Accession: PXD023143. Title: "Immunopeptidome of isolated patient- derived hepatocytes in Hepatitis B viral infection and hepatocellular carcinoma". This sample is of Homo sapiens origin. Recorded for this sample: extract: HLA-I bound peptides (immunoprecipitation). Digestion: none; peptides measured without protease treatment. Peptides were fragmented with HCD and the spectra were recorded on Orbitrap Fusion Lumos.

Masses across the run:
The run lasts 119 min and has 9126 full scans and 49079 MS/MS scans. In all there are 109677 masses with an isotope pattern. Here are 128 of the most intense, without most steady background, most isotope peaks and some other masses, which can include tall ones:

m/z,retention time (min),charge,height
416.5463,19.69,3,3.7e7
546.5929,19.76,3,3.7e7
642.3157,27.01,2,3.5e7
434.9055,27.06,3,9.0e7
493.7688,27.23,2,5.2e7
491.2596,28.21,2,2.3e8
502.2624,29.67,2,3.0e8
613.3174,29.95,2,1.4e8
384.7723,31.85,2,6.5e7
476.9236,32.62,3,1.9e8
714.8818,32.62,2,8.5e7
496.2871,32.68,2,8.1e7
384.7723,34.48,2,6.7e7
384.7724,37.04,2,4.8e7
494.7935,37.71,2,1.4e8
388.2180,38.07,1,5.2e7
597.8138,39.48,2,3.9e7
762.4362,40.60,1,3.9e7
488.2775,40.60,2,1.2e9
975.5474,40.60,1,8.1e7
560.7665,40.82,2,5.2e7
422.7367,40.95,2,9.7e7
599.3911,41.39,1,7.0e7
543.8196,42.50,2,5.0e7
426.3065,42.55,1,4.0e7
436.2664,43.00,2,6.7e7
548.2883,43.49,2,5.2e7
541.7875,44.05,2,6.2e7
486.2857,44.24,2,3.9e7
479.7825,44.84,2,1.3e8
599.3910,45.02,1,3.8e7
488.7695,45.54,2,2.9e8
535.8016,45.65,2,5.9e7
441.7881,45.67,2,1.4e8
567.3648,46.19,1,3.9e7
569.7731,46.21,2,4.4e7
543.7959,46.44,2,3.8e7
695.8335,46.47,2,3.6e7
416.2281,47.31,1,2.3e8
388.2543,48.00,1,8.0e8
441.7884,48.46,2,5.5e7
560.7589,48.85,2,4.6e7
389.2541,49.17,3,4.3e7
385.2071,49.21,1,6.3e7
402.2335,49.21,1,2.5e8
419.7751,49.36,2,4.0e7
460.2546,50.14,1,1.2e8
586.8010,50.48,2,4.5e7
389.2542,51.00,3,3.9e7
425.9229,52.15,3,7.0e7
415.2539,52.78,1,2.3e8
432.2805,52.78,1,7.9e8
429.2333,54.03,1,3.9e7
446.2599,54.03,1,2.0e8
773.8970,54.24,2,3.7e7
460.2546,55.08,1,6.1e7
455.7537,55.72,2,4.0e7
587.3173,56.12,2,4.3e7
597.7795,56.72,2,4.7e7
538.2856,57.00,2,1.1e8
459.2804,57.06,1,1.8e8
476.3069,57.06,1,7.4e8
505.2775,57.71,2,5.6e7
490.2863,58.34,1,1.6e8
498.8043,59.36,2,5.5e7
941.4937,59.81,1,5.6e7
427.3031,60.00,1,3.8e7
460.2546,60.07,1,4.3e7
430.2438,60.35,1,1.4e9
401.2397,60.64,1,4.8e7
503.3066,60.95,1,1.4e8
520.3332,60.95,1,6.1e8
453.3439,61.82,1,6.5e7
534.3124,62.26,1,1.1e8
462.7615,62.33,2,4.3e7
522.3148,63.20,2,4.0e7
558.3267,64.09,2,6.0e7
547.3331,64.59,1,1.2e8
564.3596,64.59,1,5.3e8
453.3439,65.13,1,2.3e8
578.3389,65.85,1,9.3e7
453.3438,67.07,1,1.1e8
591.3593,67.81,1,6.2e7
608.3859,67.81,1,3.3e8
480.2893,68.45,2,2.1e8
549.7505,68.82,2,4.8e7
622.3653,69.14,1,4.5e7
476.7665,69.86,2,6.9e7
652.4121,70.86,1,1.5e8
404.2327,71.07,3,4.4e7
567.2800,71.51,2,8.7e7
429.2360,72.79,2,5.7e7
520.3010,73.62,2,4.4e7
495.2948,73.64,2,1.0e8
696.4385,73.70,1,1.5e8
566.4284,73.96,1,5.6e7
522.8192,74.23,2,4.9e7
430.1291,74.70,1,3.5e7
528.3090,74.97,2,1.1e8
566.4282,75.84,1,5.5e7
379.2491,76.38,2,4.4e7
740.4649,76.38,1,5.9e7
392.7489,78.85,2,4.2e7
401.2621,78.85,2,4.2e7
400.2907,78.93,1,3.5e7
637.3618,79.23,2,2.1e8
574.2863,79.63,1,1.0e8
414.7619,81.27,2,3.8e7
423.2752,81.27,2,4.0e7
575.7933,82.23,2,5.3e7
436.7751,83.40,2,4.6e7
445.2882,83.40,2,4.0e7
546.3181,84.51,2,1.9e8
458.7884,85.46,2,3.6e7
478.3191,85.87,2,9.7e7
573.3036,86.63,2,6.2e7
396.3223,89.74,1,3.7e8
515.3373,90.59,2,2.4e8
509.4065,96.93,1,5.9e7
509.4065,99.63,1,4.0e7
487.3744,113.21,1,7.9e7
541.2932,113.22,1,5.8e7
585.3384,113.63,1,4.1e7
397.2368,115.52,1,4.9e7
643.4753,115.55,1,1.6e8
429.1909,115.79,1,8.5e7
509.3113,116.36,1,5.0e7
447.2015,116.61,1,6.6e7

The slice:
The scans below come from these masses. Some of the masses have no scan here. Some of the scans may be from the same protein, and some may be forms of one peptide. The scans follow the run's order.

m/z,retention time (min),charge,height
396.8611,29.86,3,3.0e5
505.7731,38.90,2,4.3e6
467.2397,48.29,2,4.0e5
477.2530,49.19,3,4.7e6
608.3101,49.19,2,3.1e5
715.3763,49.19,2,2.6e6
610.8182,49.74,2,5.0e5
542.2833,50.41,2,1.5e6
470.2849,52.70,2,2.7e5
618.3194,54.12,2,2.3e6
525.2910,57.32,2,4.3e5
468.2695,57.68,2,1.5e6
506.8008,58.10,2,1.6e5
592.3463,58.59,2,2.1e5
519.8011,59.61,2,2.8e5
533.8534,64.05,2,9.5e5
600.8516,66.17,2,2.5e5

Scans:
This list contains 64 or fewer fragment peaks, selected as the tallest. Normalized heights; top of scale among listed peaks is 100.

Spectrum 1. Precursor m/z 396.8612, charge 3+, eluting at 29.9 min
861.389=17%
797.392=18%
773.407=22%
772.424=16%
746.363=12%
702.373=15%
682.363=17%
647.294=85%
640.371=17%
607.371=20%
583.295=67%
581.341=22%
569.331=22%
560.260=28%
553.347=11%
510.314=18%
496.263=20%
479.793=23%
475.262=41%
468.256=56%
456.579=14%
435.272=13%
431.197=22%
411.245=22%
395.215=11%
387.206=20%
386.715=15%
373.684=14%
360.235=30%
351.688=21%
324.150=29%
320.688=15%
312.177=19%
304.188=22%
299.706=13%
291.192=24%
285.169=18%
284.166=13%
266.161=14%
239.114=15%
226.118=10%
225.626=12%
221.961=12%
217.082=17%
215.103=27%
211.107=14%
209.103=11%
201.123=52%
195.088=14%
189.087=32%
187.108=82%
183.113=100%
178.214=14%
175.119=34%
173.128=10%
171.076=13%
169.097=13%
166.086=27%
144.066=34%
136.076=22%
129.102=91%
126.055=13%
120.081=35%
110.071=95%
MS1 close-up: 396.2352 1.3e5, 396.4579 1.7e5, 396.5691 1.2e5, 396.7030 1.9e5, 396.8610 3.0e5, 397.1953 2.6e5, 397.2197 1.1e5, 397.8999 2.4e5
Rank 1: EVVDVSTM(ox)HR
Assignment confidence: very high, 99%
Source protein: Probable E3 ubiquitin-protein ligase HERC1 (HERC1, Q15751)
What each peak is: 175.119 is y(1)+, 312.177 is y(2)+, 560.260 is y(4)+, 647.294 is y(5)+, 324.150 is y(5)++, 746.363 is y(6)+, 373.684 is y(6)++, 861.389 is y(7)+, 431.197 is y(7)++, 395.215 is y(3)-CH4SO+, 496.263 is y(4)-CH4SO+, 583.295 is y(5)-CH4SO+, 682.363 is y(6)-CH4SO+, 797.392 is y(7)-CH4SO+, 211.107 is b(2)-H2O+, 201.123 is a(2)+, 110.071 is imm(H)

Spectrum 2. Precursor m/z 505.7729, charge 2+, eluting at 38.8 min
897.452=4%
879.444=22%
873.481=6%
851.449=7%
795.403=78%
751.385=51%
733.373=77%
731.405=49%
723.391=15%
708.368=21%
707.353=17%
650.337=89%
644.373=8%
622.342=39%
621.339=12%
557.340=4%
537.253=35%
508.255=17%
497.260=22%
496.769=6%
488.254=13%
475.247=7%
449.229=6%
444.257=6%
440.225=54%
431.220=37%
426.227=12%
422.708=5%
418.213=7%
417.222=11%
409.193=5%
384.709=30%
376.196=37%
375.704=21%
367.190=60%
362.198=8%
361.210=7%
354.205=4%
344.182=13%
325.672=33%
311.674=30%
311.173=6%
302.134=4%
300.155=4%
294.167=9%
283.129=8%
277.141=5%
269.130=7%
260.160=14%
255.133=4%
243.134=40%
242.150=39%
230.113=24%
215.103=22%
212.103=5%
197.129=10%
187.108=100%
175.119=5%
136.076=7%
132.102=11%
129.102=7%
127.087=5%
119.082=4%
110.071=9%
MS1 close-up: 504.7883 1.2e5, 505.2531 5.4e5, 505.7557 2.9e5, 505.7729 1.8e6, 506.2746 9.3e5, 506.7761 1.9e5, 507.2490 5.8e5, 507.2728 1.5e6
Rank 1: HRDGALTQL
Assignment confidence: very high, 99%
Source protein: NADPH--cytochrome P450 reductase (POR, P16435)
What each peak is: 132.102 is y(1)+, 260.160 is y(2)+, 361.210 is y(3)+, 873.481 is y(8)+, 294.167 is b(2)+, 409.193 is b(3)+, 537.253 is b(5)+, 269.130 is b(5)++, 650.337 is b(6)+, 325.672 is b(6)++, 751.385 is b(7)+, 376.196 is b(7)++, 879.444 is b(8)+, 440.225 is b(8)++, 242.150 is y(2)-H2O+, 243.134 is y(2)-NH3+, 344.182 is y(3)-NH3+, 277.141 is b(2)-NH3+, 733.373 is b(7)-H2O+, 367.190 is b(7)-H2O++, 431.220 is b(8)-H2O++, 622.342 is a(6)+, 723.391 is a(7)+, 851.449 is a(8)+, 496.769 is p-H2O++, 497.260 is p-NH3++, 212.103 is internal TQ-H2O, 230.113 is internal TQ, 110.071 is imm(H)

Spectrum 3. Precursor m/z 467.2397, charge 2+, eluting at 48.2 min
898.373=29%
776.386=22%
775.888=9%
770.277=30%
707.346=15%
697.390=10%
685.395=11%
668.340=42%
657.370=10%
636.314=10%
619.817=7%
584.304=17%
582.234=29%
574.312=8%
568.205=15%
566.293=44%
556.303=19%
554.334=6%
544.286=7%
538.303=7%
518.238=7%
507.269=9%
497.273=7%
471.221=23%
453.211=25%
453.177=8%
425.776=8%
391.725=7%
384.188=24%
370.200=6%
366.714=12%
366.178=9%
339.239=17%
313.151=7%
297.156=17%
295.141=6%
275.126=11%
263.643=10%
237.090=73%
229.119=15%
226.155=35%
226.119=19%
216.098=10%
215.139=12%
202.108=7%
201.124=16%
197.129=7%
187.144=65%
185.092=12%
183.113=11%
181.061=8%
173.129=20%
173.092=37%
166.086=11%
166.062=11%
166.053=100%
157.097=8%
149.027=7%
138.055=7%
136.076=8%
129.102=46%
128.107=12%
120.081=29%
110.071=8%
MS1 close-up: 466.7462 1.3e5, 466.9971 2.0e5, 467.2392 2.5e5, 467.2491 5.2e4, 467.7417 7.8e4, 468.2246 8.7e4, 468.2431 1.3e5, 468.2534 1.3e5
Rank 1: SPQASIIAM(ox)
Assignment confidence: very high, 99%
Source protein: Probable E3 ubiquitin-protein ligase HERC1 (HERC1, Q15751)
What each peak is: 166.053 is y(1)+, 237.090 is y(2)+, 185.092 is b(2)+, 313.151 is b(3)+, 384.188 is b(4)+, 471.221 is b(5)+, 584.304 is b(6)+, 697.390 is b(7)+, 173.092 is y(2)-CH4SO+, 295.141 is b(3)-H2O+, 366.178 is b(4)-H2O+, 453.211 is b(5)-H2O+, 566.293 is b(6)-H2O+, 157.097 is a(2)+, 297.156 is internal PQA, 497.273 is internal PQASI

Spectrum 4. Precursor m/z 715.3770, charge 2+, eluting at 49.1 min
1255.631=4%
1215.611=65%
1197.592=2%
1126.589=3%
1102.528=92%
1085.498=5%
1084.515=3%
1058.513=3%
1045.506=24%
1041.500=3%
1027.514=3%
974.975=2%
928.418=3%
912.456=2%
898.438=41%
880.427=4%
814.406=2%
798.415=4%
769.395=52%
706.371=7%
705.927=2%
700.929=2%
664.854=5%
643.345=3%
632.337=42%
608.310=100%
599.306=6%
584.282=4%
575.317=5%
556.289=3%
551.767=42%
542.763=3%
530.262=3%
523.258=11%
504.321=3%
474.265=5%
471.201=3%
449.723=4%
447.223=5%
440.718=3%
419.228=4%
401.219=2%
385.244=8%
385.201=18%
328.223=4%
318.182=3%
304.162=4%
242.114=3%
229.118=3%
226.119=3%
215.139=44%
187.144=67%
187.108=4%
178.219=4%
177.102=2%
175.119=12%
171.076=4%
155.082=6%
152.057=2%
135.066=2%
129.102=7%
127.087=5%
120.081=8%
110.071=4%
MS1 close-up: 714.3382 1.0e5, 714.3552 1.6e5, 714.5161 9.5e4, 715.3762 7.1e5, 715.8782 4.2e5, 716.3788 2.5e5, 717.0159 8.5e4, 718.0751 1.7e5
Rank 1: TIIGFEHGTAVER
Assignment confidence: very high, 99%
Source protein: Bile salt export pump (ABCB11, O95342)
What each peak is: 175.119 is y(1)+, 304.162 is y(2)+, 474.265 is y(4)+, 575.317 is y(5)+, 632.337 is y(6)+, 769.395 is y(7)+, 385.201 is y(7)++, 898.438 is y(8)+, 449.723 is y(8)++, 1045.506 is y(9)+, 523.258 is y(9)++, 1102.528 is y(10)+, 551.767 is y(10)++, 1215.611 is y(11)+, 608.310 is y(11)++, 664.854 is y(12)++, 215.139 is b(2)+, 328.223 is b(3)+, 385.244 is b(4)+, 798.415 is b(7)+, 1027.514 is b(10)+, 1126.589 is b(11)+, 1255.631 is b(12)+, 880.427 is y(8)-H2O+, 440.718 is y(8)-H2O++, 1084.515 is y(10)-H2O+, 1085.498 is y(10)-NH3+, 542.763 is y(10)-H2O++, 1197.592 is y(11)-H2O+, 599.306 is y(11)-H2O++, 643.345 is b(6)-H2O+, 187.144 is a(2)+, 706.371 is p-H2O++, 229.118 is internal VE, 318.182 is internal IGF, 447.223 is internal IGFE, 471.201 is internal GFEH, 110.071 is imm(H), 120.081 is imm(F)

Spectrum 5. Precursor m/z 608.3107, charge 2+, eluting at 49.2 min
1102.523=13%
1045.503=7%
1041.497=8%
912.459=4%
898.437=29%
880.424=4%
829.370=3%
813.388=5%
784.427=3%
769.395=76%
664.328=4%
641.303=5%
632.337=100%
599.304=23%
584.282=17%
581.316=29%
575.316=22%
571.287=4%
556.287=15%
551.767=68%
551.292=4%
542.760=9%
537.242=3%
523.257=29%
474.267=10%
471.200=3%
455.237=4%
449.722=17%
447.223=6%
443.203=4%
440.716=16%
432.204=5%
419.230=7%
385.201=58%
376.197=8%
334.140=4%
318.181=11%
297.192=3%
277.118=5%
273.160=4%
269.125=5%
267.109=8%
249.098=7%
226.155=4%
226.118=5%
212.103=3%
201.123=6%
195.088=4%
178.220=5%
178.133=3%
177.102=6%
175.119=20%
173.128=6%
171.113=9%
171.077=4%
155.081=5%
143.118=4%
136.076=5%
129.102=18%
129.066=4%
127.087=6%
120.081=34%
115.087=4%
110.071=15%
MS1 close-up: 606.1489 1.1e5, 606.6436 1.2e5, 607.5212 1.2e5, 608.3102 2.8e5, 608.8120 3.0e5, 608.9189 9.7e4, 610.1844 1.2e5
Relative to scan 4, the neutral mass is about 214.13 Da lighter. The peaks in common include that scan's y(7)+, y(7)++, y(8)+, y(8)++, y(9)+, y(9)++, y(10)+ and y(10)++. Shifted by that mass: scan 4's b(4)+ to 171.113 (b(2)+ here), b(7)+ to 584.282 (b(5)+ here), b(10)+ to 813.388 (b(8)+ here), b(11)+ to 912.459 (b(9)+ here), b(12)+ to 1041.497 (b(10)+ here).
Rank 1: IGFEHGTAVER
Assignment confidence: very high, 99%
Source protein: Bile salt export pump (ABCB11, O95342)
What each peak is: 175.119 is y(1)+, 474.267 is y(4)+, 575.316 is y(5)+, 632.337 is y(6)+, 769.395 is y(7)+, 385.201 is y(7)++, 898.437 is y(8)+, 449.722 is y(8)++, 1045.503 is y(9)+, 523.257 is y(9)++, 1102.523 is y(10)+, 551.767 is y(10)++, 171.113 is b(2)+, 318.181 is b(3)+, 447.223 is b(4)+, 584.282 is b(5)+, 641.303 is b(6)+, 813.388 is b(8)+, 912.459 is b(9)+, 1041.497 is b(10)+, 376.197 is y(7)-H2O++, 880.424 is y(8)-H2O+, 440.716 is y(8)-H2O++, 542.760 is y(10)-H2O++, 143.118 is a(2)+, 419.230 is a(4)+, 556.287 is a(5)+, 599.304 is p-H2O++, 195.088 is internal HG, 249.098 is internal EH-H2O, 267.109 is internal EH, 277.118 is internal FE, 334.140 is internal GFE, 471.200 is internal GFEH, 110.071 is imm(H), 120.081 is imm(F)

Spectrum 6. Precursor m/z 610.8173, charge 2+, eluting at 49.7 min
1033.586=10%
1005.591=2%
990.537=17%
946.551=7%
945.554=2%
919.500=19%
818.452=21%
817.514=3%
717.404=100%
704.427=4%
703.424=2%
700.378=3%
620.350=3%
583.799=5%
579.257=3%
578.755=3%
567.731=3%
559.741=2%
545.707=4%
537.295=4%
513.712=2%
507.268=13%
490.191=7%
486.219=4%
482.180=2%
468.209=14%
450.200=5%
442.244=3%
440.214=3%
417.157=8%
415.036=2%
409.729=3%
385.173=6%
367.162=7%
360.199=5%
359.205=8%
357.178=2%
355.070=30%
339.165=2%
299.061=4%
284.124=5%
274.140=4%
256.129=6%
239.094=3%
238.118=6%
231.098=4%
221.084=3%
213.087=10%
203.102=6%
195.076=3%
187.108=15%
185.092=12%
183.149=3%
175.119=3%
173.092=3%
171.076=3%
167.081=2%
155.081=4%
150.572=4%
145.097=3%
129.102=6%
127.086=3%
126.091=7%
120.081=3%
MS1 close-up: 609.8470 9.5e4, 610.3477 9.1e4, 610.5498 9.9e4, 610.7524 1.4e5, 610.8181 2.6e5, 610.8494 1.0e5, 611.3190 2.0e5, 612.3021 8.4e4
Rank 1: ETATTPIFANR
Assignment confidence: very high, 99%
Source protein: A-kinase anchor protein 13 (AKAP13, Q12802)
What each peak is: 175.119 is y(1)+, 360.199 is y(3)+, 507.268 is y(4)+, 620.350 is y(5)+, 717.404 is y(6)+, 359.205 is y(6)++, 818.452 is y(7)+, 409.729 is y(7)++, 919.500 is y(8)+, 990.537 is y(9)+, 231.098 is b(2)+, 700.378 is y(6)-NH3+, 537.295 is y(10)-H2O++, 213.087 is b(2)-H2O+, 284.124 is b(3)-H2O+, 385.173 is b(4)-H2O+, 486.219 is b(5)-H2O+, 203.102 is a(2)+, 274.140 is a(3)+, 145.097 is internal TA-CO, 155.081 is internal TA-H2O, 173.092 is internal TA, 120.081 is imm(F)

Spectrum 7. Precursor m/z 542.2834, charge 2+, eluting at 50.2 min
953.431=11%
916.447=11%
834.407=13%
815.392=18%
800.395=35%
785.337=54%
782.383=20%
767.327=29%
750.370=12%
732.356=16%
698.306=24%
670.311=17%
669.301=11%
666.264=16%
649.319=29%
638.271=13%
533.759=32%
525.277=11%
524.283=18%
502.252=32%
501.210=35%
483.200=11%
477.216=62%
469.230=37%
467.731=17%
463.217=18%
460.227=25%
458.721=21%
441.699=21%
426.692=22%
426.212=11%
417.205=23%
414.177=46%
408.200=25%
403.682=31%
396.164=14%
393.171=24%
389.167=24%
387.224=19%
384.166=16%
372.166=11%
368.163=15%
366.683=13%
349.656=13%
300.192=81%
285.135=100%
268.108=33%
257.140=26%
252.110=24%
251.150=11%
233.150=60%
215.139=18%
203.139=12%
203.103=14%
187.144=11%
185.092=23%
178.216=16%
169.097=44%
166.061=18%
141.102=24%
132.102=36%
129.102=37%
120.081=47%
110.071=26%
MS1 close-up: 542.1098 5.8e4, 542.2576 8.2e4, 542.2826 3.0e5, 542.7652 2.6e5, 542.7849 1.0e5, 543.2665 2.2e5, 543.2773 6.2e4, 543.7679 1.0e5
Rank 1: NHHLFTTTI
Assignment confidence: very high, 99%
Source protein: Tight junction protein 1 (TJP1, Q07157)
What each peak is: 132.102 is y(1)+, 233.150 is y(2)+, 252.110 is b(2)+, 389.167 is b(3)+, 502.252 is b(4)+, 649.319 is b(5)+, 750.370 is b(6)+, 426.212 is b(7)++, 215.139 is y(2)-H2O+, 732.356 is b(6)-H2O+, 366.683 is b(6)-H2O++, 417.205 is b(7)-H2O++, 467.731 is b(8)-H2O++, 110.071 is imm(H), 120.081 is imm(F)
Further peaks fit a co-eluting peptide: FHEFHSPAL (2+, m/z 542.76): 203.139 is y(2)+, 285.135 is b(2)+, 300.192 is y(3)+, 387.224 is y(4)+, 414.177 is b(3)+, 524.283 is y(5)+, 698.306 is b(5)+, 785.337 is b(6)+, 800.395 is y(7)+, 953.431 is b(8)+

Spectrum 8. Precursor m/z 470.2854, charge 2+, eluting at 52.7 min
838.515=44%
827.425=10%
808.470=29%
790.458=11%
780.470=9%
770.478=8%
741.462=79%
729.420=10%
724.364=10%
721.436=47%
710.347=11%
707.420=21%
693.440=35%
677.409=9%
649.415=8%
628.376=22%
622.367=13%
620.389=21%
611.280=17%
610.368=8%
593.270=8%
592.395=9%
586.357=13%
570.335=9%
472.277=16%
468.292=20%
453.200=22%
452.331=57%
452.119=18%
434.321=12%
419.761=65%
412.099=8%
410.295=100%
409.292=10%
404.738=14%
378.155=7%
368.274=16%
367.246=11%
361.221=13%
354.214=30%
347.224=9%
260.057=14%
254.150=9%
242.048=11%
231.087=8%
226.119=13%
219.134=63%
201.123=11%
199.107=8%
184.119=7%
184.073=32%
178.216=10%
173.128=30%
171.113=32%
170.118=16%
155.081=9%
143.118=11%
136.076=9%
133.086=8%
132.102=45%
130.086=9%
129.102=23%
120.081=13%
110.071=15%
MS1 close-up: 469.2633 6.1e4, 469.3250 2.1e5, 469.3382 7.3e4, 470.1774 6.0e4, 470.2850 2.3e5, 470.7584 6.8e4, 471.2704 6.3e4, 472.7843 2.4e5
Rank 1: TPLRPGVSI
Assignment confidence: very high, 99%
Source protein: Chromodomain-helicase-DNA-binding protein 8 (CHD8, Q9HCK8)
What each peak is: 132.102 is y(1)+, 219.134 is y(2)+, 472.277 is y(5)+, 628.376 is y(6)+, 741.462 is y(7)+, 838.515 is y(8)+, 419.761 is y(8)++, 199.107 is b(2)+, 468.292 is b(4)+, 622.367 is b(6)+, 721.436 is b(7)+, 361.221 is b(7)++, 808.470 is b(8)+, 404.738 is b(8)++, 201.123 is y(2)-H2O+, 610.368 is y(6)-H2O+, 790.458 is b(8)-H2O+, 171.113 is a(2)+, 693.440 is a(7)+, 780.470 is a(8)+, 155.081 is internal PG, 254.150 is internal PGV, 367.246 is internal PLR, 620.389 is internal PLRPGV

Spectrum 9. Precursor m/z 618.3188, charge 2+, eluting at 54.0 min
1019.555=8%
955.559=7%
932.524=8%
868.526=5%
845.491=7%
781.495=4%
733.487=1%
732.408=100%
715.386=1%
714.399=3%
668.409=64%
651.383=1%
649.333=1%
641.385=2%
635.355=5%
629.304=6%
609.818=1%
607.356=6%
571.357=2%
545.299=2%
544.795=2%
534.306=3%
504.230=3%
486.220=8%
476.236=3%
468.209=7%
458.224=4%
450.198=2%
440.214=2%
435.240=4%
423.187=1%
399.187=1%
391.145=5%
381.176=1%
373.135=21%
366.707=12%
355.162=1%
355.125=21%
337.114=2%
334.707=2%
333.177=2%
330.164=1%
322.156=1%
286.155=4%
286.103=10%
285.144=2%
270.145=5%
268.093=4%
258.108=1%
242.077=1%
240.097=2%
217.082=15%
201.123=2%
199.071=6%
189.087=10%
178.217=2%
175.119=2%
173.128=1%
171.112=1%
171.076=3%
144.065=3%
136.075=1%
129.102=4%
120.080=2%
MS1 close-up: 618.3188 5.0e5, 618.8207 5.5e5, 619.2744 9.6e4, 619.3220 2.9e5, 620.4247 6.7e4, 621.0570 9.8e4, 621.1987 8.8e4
Rank 1: DTSSLPTVIM(ox)R
Assignment confidence: very high, 99%
Source protein: A-kinase anchor protein 13 (AKAP13, Q12802)
What each peak is: 175.119 is y(1)+, 322.156 is y(2)+, 435.240 is y(3)+, 534.306 is y(4)+, 635.355 is y(5)+, 732.408 is y(6)+, 366.707 is y(6)++, 845.491 is y(7)+, 932.524 is y(8)+, 1019.555 is y(9)+, 217.082 is b(2)+, 391.145 is b(4)+, 504.230 is b(5)+, 571.357 is y(5)-CH4SO+, 668.409 is y(6)-CH4SO+, 714.399 is y(6)-H2O+, 715.386 is y(6)-NH3+, 334.707 is y(6)-CH4SO++, 781.495 is y(7)-CH4SO+, 868.526 is y(8)-CH4SO+, 955.559 is y(9)-CH4SO+, 199.071 is b(2)-H2O+, 286.103 is b(3)-H2O+, 373.135 is b(4)-H2O+, 486.220 is b(5)-H2O+, 189.087 is a(2)+, 476.236 is a(5)+, 173.128 is internal SL-CO, 201.123 is internal SL

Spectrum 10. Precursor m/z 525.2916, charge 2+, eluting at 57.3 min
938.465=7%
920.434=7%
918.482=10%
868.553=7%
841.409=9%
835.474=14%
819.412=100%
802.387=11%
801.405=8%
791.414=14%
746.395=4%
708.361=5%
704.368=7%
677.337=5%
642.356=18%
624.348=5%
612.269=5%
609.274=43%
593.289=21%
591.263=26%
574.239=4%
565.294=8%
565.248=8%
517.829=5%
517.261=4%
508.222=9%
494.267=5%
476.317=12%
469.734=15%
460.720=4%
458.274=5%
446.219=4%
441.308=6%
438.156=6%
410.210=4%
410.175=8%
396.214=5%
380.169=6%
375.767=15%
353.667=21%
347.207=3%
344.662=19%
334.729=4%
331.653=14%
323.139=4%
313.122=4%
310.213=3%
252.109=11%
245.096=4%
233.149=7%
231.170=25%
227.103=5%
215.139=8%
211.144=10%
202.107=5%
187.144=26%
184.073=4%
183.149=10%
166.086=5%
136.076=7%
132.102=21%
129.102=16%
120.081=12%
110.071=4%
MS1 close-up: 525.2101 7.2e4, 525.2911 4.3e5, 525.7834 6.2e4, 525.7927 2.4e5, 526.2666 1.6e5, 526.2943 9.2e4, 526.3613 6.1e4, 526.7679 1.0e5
Rank 1: NHQGATPLVL
Assignment confidence: very high, 99%
Source protein: Ankyrin repeat domain-containing protein 46 (ANKRD46, Q86W74)
What each peak is: 132.102 is y(1)+, 231.170 is y(2)+, 441.308 is y(4)+, 252.109 is b(2)+, 380.169 is b(3)+, 508.222 is b(5)+, 609.274 is b(6)+, 353.667 is b(7)++, 819.412 is b(8)+, 410.210 is b(8)++, 918.482 is b(9)+, 591.263 is b(6)-H2O+, 344.662 is b(7)-H2O++, 801.405 is b(8)-H2O+, 802.387 is b(8)-NH3+, 791.414 is a(8)+, 183.149 is internal PL-CO, 211.144 is internal PL, 310.213 is internal PLV, 110.071 is imm(H)

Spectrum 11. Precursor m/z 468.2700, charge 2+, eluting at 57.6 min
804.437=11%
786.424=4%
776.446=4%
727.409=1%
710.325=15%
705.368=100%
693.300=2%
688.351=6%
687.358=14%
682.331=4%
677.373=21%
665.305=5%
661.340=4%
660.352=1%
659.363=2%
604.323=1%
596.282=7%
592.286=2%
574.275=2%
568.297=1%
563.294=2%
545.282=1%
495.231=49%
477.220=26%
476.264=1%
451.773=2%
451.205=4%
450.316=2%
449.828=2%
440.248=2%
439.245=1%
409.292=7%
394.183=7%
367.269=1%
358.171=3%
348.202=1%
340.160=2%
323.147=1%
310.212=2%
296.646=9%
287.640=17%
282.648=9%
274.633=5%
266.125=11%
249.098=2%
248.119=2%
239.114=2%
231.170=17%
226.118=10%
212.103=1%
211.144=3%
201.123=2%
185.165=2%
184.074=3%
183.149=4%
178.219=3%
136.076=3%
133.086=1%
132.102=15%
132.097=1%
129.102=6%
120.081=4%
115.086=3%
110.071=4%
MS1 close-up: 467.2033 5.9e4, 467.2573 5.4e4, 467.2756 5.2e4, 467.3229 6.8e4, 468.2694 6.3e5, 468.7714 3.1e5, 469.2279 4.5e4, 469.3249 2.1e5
Relative to scan 10, this peptide measures about 114.04 Da lighter. The peaks in common include scan 10's y(1)+ and y(2)+. Shifted by that mass, divided by the ion's charge: scan 10's b(3)+ to 266.125 (b(2)+ here), b(5)+ to 394.183 (b(4)+ here), b(6)+ to 495.231 (b(5)+ here), b(7)++ to 296.646 (b(6)++ here), b(8)+ to 705.368 (b(7)+ here).
Rank 1: HQGATPLVL
Assignment confidence: very high, 99%
Source protein: Ankyrin repeat domain-containing protein 46 (ANKRD46, Q86W74)
What each peak is: 132.102 is y(1)+, 231.170 is y(2)+, 266.125 is b(2)+, 323.147 is b(3)+, 394.183 is b(4)+, 495.231 is b(5)+, 248.119 is b(5)++, 592.286 is b(6)+, 296.646 is b(6)++, 705.368 is b(7)+, 804.437 is b(8)+, 249.098 is b(2)-NH3+, 477.220 is b(5)-H2O+, 239.114 is b(5)-H2O++, 574.275 is b(6)-H2O+, 287.640 is b(6)-H2O++, 687.358 is b(7)-H2O+, 786.424 is b(8)-H2O+, 677.373 is a(7)+, 776.446 is a(8)+, 183.149 is internal PL-CO, 211.144 is internal PL, 310.212 is internal PLV, 358.171 is internal QGAT, 110.071 is imm(H)

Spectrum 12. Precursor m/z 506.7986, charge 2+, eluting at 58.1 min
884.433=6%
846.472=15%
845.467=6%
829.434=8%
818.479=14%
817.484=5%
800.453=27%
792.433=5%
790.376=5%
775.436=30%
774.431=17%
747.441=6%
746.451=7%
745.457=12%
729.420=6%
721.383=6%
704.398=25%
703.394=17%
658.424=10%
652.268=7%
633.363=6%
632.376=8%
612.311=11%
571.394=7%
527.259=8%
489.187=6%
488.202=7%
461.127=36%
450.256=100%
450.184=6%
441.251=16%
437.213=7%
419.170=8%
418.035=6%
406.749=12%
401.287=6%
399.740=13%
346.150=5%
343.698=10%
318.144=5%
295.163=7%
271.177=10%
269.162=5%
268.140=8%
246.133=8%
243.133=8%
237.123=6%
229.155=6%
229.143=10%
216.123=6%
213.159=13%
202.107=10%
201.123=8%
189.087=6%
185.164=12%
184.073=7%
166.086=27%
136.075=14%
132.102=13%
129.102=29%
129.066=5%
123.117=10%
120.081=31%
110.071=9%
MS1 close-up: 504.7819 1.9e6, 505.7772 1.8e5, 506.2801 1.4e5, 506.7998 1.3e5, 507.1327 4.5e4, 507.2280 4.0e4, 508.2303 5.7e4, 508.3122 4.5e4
Rank 1: (pyro)-QRSSGIIRL
Assignment confidence: high, 90%
Source protein: Tight junction protein 1 (TJP1, Q07157)
What each peak is: 132.102 is y(1)+, 401.287 is y(3)+, 571.394 is y(5)+, 658.424 is y(6)+, 745.457 is y(7)+, 268.140 is b(2)+, 612.311 is b(6)+, 441.251 is b(8)++, 271.177 is y(2)-NH3+

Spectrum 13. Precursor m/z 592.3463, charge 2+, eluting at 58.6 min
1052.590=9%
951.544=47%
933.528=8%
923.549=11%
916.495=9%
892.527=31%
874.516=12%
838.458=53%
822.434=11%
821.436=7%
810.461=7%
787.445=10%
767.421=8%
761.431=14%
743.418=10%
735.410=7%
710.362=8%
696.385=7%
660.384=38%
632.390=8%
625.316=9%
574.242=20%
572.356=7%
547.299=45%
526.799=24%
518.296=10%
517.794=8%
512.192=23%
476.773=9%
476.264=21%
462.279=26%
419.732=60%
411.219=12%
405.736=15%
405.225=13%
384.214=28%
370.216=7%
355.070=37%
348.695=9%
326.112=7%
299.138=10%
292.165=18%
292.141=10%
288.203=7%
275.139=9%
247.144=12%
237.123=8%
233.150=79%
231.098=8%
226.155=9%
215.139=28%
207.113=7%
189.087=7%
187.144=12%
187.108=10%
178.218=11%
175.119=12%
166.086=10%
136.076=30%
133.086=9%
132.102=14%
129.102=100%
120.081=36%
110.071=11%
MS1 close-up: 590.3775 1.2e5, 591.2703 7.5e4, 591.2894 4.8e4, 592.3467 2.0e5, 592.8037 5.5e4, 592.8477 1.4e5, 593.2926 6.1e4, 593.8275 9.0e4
Rank 1: KYPGHLAAITL
Assignment confidence: very high, 99%
Source protein: Actin-related protein 5 (ACTR5, Q9H9F9)
What each peak is: 132.102 is y(1)+, 233.150 is y(2)+, 892.527 is y(9)+, 292.165 is b(2)+, 696.385 is b(6)+, 348.695 is b(6)++, 767.421 is b(7)+, 384.214 is b(7)++, 838.458 is b(8)+, 419.732 is b(8)++, 951.544 is b(9)+, 1052.590 is b(10)+, 526.799 is b(10)++, 215.139 is y(2)-H2O+, 874.516 is y(9)-H2O+, 275.139 is b(2)-NH3+, 821.436 is b(8)-NH3+, 411.219 is b(8)-NH3++, 933.528 is b(9)-H2O+, 517.794 is b(10)-H2O++, 810.461 is a(8)+, 923.549 is a(9)+, 292.141 is internal PGH, 405.225 is internal PGHL, 476.264 is internal PGHLA, 547.299 is internal PGHLAA, 110.071 is imm(H), 136.076 is imm(Y), 518.296 is b(10)-H2O++ isotope

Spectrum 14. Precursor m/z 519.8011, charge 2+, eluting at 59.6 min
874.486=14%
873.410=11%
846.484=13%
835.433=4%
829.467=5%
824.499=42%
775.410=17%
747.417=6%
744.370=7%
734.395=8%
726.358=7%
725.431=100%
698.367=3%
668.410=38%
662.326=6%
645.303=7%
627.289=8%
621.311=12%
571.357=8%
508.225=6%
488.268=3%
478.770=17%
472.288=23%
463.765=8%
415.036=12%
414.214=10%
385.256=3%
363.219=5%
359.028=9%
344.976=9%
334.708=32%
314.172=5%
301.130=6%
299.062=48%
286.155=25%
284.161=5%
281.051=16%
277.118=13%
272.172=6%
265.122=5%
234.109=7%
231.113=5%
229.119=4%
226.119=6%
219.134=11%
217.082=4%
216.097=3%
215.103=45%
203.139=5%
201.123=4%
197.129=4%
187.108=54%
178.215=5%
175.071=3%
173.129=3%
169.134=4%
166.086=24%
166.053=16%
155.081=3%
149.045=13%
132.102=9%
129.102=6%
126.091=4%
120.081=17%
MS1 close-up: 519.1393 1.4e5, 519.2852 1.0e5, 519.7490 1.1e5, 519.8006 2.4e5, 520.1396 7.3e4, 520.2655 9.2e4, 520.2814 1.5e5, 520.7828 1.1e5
Rank 1: DVVGPVSLPR
Assignment confidence: very high, 99%
Source protein: A-kinase anchor protein 13 (AKAP13, Q12802)
What each peak is: 272.172 is y(2)+, 385.256 is y(3)+, 472.288 is y(4)+, 571.357 is y(5)+, 668.410 is y(6)+, 334.708 is y(6)++, 725.431 is y(7)+, 363.219 is y(7)++, 824.499 is y(8)+, 215.103 is b(2)+, 314.172 is b(3)+, 187.108 is a(2)+, 155.081 is internal GP, 169.134 is internal PV-CO, 173.129 is internal SL-CO, 197.129 is internal PV, 201.123 is internal SL, 284.161 is internal PVS

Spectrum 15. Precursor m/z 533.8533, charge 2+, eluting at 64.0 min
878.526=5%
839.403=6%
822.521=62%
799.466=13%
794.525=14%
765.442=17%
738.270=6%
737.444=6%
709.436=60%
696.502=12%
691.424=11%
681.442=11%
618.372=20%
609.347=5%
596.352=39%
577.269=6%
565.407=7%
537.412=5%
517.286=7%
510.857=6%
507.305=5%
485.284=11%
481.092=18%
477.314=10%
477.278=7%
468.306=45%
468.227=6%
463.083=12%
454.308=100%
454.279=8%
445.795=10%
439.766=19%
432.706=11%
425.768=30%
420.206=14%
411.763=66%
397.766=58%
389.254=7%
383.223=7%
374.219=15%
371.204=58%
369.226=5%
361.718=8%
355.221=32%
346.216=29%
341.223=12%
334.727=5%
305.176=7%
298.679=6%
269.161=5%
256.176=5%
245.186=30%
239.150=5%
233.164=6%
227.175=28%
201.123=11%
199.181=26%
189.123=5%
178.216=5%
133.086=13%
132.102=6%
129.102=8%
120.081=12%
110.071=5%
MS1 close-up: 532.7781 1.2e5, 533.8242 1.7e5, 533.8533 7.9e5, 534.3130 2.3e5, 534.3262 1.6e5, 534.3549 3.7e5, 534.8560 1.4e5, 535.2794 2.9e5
Rank 1: VRDPKILLL
Assignment confidence: very high, 99%
Source protein: Bile salt export pump (ABCB11, O95342)
What each peak is: 132.102 is y(1)+, 245.186 is y(2)+, 696.502 is y(6)+, 256.176 is b(2)+, 371.204 is b(3)+, 596.352 is b(5)+, 298.679 is b(5)++, 709.436 is b(6)+, 355.221 is b(6)++, 822.521 is b(7)+, 411.763 is b(7)++, 468.306 is b(8)++, 227.175 is y(2)-H2O+, 239.150 is b(2)-NH3+, 691.424 is b(6)-H2O+, 346.216 is b(6)-H2O++, 681.442 is a(6)+, 794.525 is a(7)+, 565.407 is internal PKILL

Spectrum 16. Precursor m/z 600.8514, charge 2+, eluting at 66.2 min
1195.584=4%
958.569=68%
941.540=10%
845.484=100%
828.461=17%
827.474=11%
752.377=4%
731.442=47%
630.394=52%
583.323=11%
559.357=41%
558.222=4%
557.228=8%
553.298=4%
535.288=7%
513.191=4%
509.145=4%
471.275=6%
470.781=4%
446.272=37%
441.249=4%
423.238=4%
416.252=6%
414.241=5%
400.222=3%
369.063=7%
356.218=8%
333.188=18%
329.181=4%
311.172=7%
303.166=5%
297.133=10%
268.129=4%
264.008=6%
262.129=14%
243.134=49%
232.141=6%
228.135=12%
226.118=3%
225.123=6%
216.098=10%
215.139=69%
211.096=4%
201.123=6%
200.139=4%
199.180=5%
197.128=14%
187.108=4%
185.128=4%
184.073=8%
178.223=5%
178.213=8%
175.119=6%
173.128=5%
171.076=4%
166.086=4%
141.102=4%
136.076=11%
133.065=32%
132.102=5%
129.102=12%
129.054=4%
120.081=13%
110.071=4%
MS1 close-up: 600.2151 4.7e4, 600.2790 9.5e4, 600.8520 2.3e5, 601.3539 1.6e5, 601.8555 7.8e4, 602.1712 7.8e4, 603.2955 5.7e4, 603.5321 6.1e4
Rank 1: EIINTAILTGR
Assignment confidence: very high, 99%
Source protein: Transmembrane protein 132E (TMEM132E, Q6IEE7)
What each peak is: 175.119 is y(1)+, 232.141 is y(2)+, 333.188 is y(3)+, 446.272 is y(4)+, 559.357 is y(5)+, 630.394 is y(6)+, 731.442 is y(7)+, 845.484 is y(8)+, 958.569 is y(9)+, 243.134 is b(2)+, 356.218 is b(3)+, 827.474 is y(8)-H2O+, 828.461 is y(8)-NH3+, 414.241 is y(8)-H2O++, 941.540 is y(9)-NH3+, 470.781 is y(9)-H2O++, 471.275 is y(9)-NH3++, 225.123 is b(2)-H2O+, 553.298 is b(5)-H2O+, 215.139 is a(2)+, 185.128 is internal AI, 200.139 is internal IN-CO, 216.098 is internal NT, 228.135 is internal IN, 311.172 is internal INT-H2O, 329.181 is internal INT, 400.222 is internal INTA

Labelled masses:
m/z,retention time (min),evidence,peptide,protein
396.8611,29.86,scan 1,EVVDVSTM(ox)HR,HERC1
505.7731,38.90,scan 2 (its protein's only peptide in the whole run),HRDGALTQL,POR (rests on one peptide)
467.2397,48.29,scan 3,SPQASIIAM(ox),HERC1
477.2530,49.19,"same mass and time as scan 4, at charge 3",TIIGFEHGTAVER,ABCB11
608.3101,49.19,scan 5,IGFEHGTAVER,ABCB11
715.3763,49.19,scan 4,TIIGFEHGTAVER,ABCB11
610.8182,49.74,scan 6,ETATTPIFANR,AKAP13
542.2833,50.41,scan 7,NHHLFTTTI,TJP1
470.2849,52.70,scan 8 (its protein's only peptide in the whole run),TPLRPGVSI,CHD8 (rests on one peptide)
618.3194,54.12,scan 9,DTSSLPTVIM(ox)R,AKAP13
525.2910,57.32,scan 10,NHQGATPLVL,ANKRD46
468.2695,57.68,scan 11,HQGATPLVL,ANKRD46
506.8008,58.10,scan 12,(pyro)-QRSSGIIRL,TJP1
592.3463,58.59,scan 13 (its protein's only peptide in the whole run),KYPGHLAAITL,ACTR5 (rests on one peptide)
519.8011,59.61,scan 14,DVVGPVSLPR,AKAP13
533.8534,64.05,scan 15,VRDPKILLL,ABCB11
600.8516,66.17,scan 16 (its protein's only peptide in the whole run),EIINTAILTGR,TMEM132E (rests on one peptide)

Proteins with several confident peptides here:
- Scans 1 and 3: 2 peptides of Probable E3 ubiquitin-protein ligase HERC1 (HERC1, Q15751). These scans cover residues 1619-1627 and 3563-3572 of its 4861 residues.
- Scans 4, 5 and 15: 3 peptides of Bile salt export pump (ABCB11, O95342). These scans cover residues 625-637 and 1234-1242 of its 1321 residues.
- Scans 6, 9 and 14: 3 peptides of A-kinase anchor protein 13 (AKAP13, Q12802). These scans cover residues 1854-1864, 1883-1893 and 2454-2463 of its 2813 residues.
- Scans 7 and 12: 2 peptides of Tight junction protein 1 (TJP1, Q07157). These scans cover residues 683-691 and 765-773 of its 1748 residues.
- Scans 10 and 11: 2 peptides of Ankyrin repeat domain-containing protein 46 (ANKRD46, Q86W74). These scans cover residues 105-114 of its 228 residues.